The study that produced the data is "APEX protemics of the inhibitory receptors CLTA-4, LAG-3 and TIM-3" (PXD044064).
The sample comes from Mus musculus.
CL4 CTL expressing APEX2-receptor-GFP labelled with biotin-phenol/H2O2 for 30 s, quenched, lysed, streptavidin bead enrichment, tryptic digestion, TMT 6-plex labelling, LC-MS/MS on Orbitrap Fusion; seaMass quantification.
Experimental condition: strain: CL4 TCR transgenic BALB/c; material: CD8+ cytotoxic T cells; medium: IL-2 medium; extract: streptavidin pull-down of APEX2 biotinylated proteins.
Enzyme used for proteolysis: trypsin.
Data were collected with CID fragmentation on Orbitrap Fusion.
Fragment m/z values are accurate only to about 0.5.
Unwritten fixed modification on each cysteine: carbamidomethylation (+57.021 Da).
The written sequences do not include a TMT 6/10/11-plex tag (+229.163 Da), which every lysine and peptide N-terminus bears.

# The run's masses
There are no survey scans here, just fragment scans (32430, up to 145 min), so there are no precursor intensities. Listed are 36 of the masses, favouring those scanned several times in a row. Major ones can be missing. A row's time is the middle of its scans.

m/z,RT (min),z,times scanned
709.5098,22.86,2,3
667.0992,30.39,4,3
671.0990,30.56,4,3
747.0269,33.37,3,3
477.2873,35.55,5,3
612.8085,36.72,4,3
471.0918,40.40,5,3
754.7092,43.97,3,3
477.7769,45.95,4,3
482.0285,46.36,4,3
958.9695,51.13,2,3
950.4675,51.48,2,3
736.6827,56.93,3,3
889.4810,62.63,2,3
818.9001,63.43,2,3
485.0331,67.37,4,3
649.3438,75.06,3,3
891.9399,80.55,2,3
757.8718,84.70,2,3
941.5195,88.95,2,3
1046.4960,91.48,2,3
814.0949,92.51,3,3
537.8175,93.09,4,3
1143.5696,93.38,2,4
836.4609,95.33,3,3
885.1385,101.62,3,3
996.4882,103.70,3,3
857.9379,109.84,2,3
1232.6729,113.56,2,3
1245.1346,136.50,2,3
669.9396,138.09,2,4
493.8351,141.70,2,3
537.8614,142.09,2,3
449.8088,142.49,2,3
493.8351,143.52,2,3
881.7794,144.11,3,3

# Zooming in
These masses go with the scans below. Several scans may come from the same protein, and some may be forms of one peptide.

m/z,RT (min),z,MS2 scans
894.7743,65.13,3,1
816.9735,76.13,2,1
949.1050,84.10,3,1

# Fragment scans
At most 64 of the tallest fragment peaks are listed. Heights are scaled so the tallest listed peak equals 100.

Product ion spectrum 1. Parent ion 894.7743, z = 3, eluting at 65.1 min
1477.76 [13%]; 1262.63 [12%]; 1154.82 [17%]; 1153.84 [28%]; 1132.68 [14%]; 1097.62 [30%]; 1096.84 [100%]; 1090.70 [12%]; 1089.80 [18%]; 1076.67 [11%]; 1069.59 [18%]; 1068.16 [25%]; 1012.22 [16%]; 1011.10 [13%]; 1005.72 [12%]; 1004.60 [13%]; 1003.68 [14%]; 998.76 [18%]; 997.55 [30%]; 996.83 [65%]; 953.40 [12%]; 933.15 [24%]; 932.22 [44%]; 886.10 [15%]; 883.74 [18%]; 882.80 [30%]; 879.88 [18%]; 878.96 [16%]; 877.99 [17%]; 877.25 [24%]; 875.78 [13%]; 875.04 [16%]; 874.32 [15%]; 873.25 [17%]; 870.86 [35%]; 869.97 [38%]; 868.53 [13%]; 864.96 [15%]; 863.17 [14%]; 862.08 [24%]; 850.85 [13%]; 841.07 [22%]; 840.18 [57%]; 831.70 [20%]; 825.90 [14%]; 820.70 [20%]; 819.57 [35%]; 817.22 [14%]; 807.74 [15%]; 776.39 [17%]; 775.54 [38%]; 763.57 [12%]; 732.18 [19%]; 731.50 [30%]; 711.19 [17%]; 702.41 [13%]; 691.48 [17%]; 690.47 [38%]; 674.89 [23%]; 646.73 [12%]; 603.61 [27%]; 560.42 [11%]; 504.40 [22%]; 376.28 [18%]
Peak annotations: [(376.28, "y1 +K"), (504.40, "y2 +Q"), (690.47, "y3 +W"), (819.57, "y4 +E"), (1003.68, "y6 +LA"), (1132.68, "y7 +E"), (807.74, "y11^2+"), (997.55, "b7"), (603.61, "b9^2+ +AH"), (646.73, "b10^2+ +S"), (711.19, "b11^2+ +Q"), (775.54, "b12^2+ +E"), (840.18, "b13^2+ +E"), (932.22, "b15^2+ +LA"), (996.83, "b16^2+ +E"), (1089.80, "b17^2+ +W"), (1153.84, "b18^2+ +Q"), (691.48, "y3 isotope"), (820.70, "y4 isotope")]
Sequence: YGAQCTSAHSQEELAEWQK isolated at M+1 (high, 95%)
From: Probable helicase with zinc finger domain (Helz, Q6DFV5)

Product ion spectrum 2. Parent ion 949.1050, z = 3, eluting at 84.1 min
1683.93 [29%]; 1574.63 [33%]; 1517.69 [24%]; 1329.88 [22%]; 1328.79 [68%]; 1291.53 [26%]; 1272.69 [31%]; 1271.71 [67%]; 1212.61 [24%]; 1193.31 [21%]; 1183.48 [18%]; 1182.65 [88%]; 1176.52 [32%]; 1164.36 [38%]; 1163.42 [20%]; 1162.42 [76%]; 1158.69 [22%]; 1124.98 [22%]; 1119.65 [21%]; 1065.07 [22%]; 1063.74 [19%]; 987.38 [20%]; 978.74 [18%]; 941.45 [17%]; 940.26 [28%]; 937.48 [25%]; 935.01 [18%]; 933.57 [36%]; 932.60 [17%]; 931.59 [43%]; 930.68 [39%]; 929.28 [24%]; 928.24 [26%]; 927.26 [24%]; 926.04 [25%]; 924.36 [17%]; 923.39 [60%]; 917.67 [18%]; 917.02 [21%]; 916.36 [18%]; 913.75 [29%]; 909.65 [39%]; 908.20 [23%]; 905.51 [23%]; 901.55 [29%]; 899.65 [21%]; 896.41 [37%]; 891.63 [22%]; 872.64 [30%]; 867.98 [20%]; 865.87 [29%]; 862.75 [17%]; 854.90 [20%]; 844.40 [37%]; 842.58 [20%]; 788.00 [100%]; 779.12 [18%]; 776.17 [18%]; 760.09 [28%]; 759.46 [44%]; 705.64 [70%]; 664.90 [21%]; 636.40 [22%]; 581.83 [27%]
Peak annotations: [(905.51, "y7"), (1162.42, "y9 +PC"), (581.83, "y9^2+"), (1291.53, "y10 +E"), (1517.69, "y12 +PE"), (759.46, "y12^2+"), (1574.63, "y13 +G"), (788.00, "y13^2+"), (844.40, "y14^2+ +L"), (987.38, "y17^2+ +GTQ"), (872.64, "b6"), (1158.69, "b9 +GTQ"), (1271.71, "b10 +L"), (1328.79, "b11 +G"), (664.90, "b11^2+"), (1683.93, "b14 +PEE"), (842.58, "b14^2+"), (1164.36, "b19^2+"), (1212.61, "b20-H2O^2+"), (901.55, "a7"), (1163.42, "y9 isotope"), (1272.69, "b10 isotope"), (1329.88, "b11 isotope")]
Sequence: LEEVTAGTQLGPEEPCEQEDDNR (very high, 99%)
From: DNA (cytosine-5)-methyltransferase 1 (Dnmt1, P13864)

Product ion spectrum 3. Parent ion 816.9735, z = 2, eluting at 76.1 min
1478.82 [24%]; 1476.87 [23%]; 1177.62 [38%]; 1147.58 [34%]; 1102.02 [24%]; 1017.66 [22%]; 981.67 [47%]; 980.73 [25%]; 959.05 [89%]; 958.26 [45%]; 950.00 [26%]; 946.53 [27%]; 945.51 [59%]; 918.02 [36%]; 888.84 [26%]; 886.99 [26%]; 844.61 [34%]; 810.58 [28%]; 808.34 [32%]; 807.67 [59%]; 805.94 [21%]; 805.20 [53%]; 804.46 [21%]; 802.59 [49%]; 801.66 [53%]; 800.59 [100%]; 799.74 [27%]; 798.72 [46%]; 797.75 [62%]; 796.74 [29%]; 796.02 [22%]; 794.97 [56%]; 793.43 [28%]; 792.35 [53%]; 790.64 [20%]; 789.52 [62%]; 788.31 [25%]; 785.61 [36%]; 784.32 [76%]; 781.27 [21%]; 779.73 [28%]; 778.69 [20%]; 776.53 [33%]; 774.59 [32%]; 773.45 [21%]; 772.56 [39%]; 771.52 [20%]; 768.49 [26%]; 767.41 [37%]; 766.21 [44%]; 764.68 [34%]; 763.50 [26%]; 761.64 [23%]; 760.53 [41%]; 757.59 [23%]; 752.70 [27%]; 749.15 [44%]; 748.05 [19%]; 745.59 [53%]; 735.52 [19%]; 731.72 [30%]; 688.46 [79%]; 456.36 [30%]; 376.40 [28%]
Peak annotations: [(376.40, "y1 +K"), (688.46, "y5"), (789.52, "y6 +T"), (1017.66, "y8 +EV"), (1177.62, "y9 +C"), (456.36, "b2 +LL"), (745.59, "b4 +CE"), (844.61, "b5 +V"), (945.51, "b6 +T"), (771.52, "y6-H2O"), (807.67, "prec-H2O^2+"), (790.64, "y6 isotope"), (946.53, "b6 isotope")]
Sequence: LLCEVTPASGK (very high, 98%)
From: Lymphocyte activation gene 3 protein (Lag3, Q61790)

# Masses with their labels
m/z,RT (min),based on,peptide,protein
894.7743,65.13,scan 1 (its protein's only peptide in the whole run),YGAQCTSAHSQEELAEWQK isolated at M+1,Helz (rests on one peptide)
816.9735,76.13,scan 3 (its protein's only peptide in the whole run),LLCEVTPASGK,Lag3 (rests on one peptide)
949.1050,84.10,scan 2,LEEVTAGTQLGPEEPCEQEDDNR,Dnmt1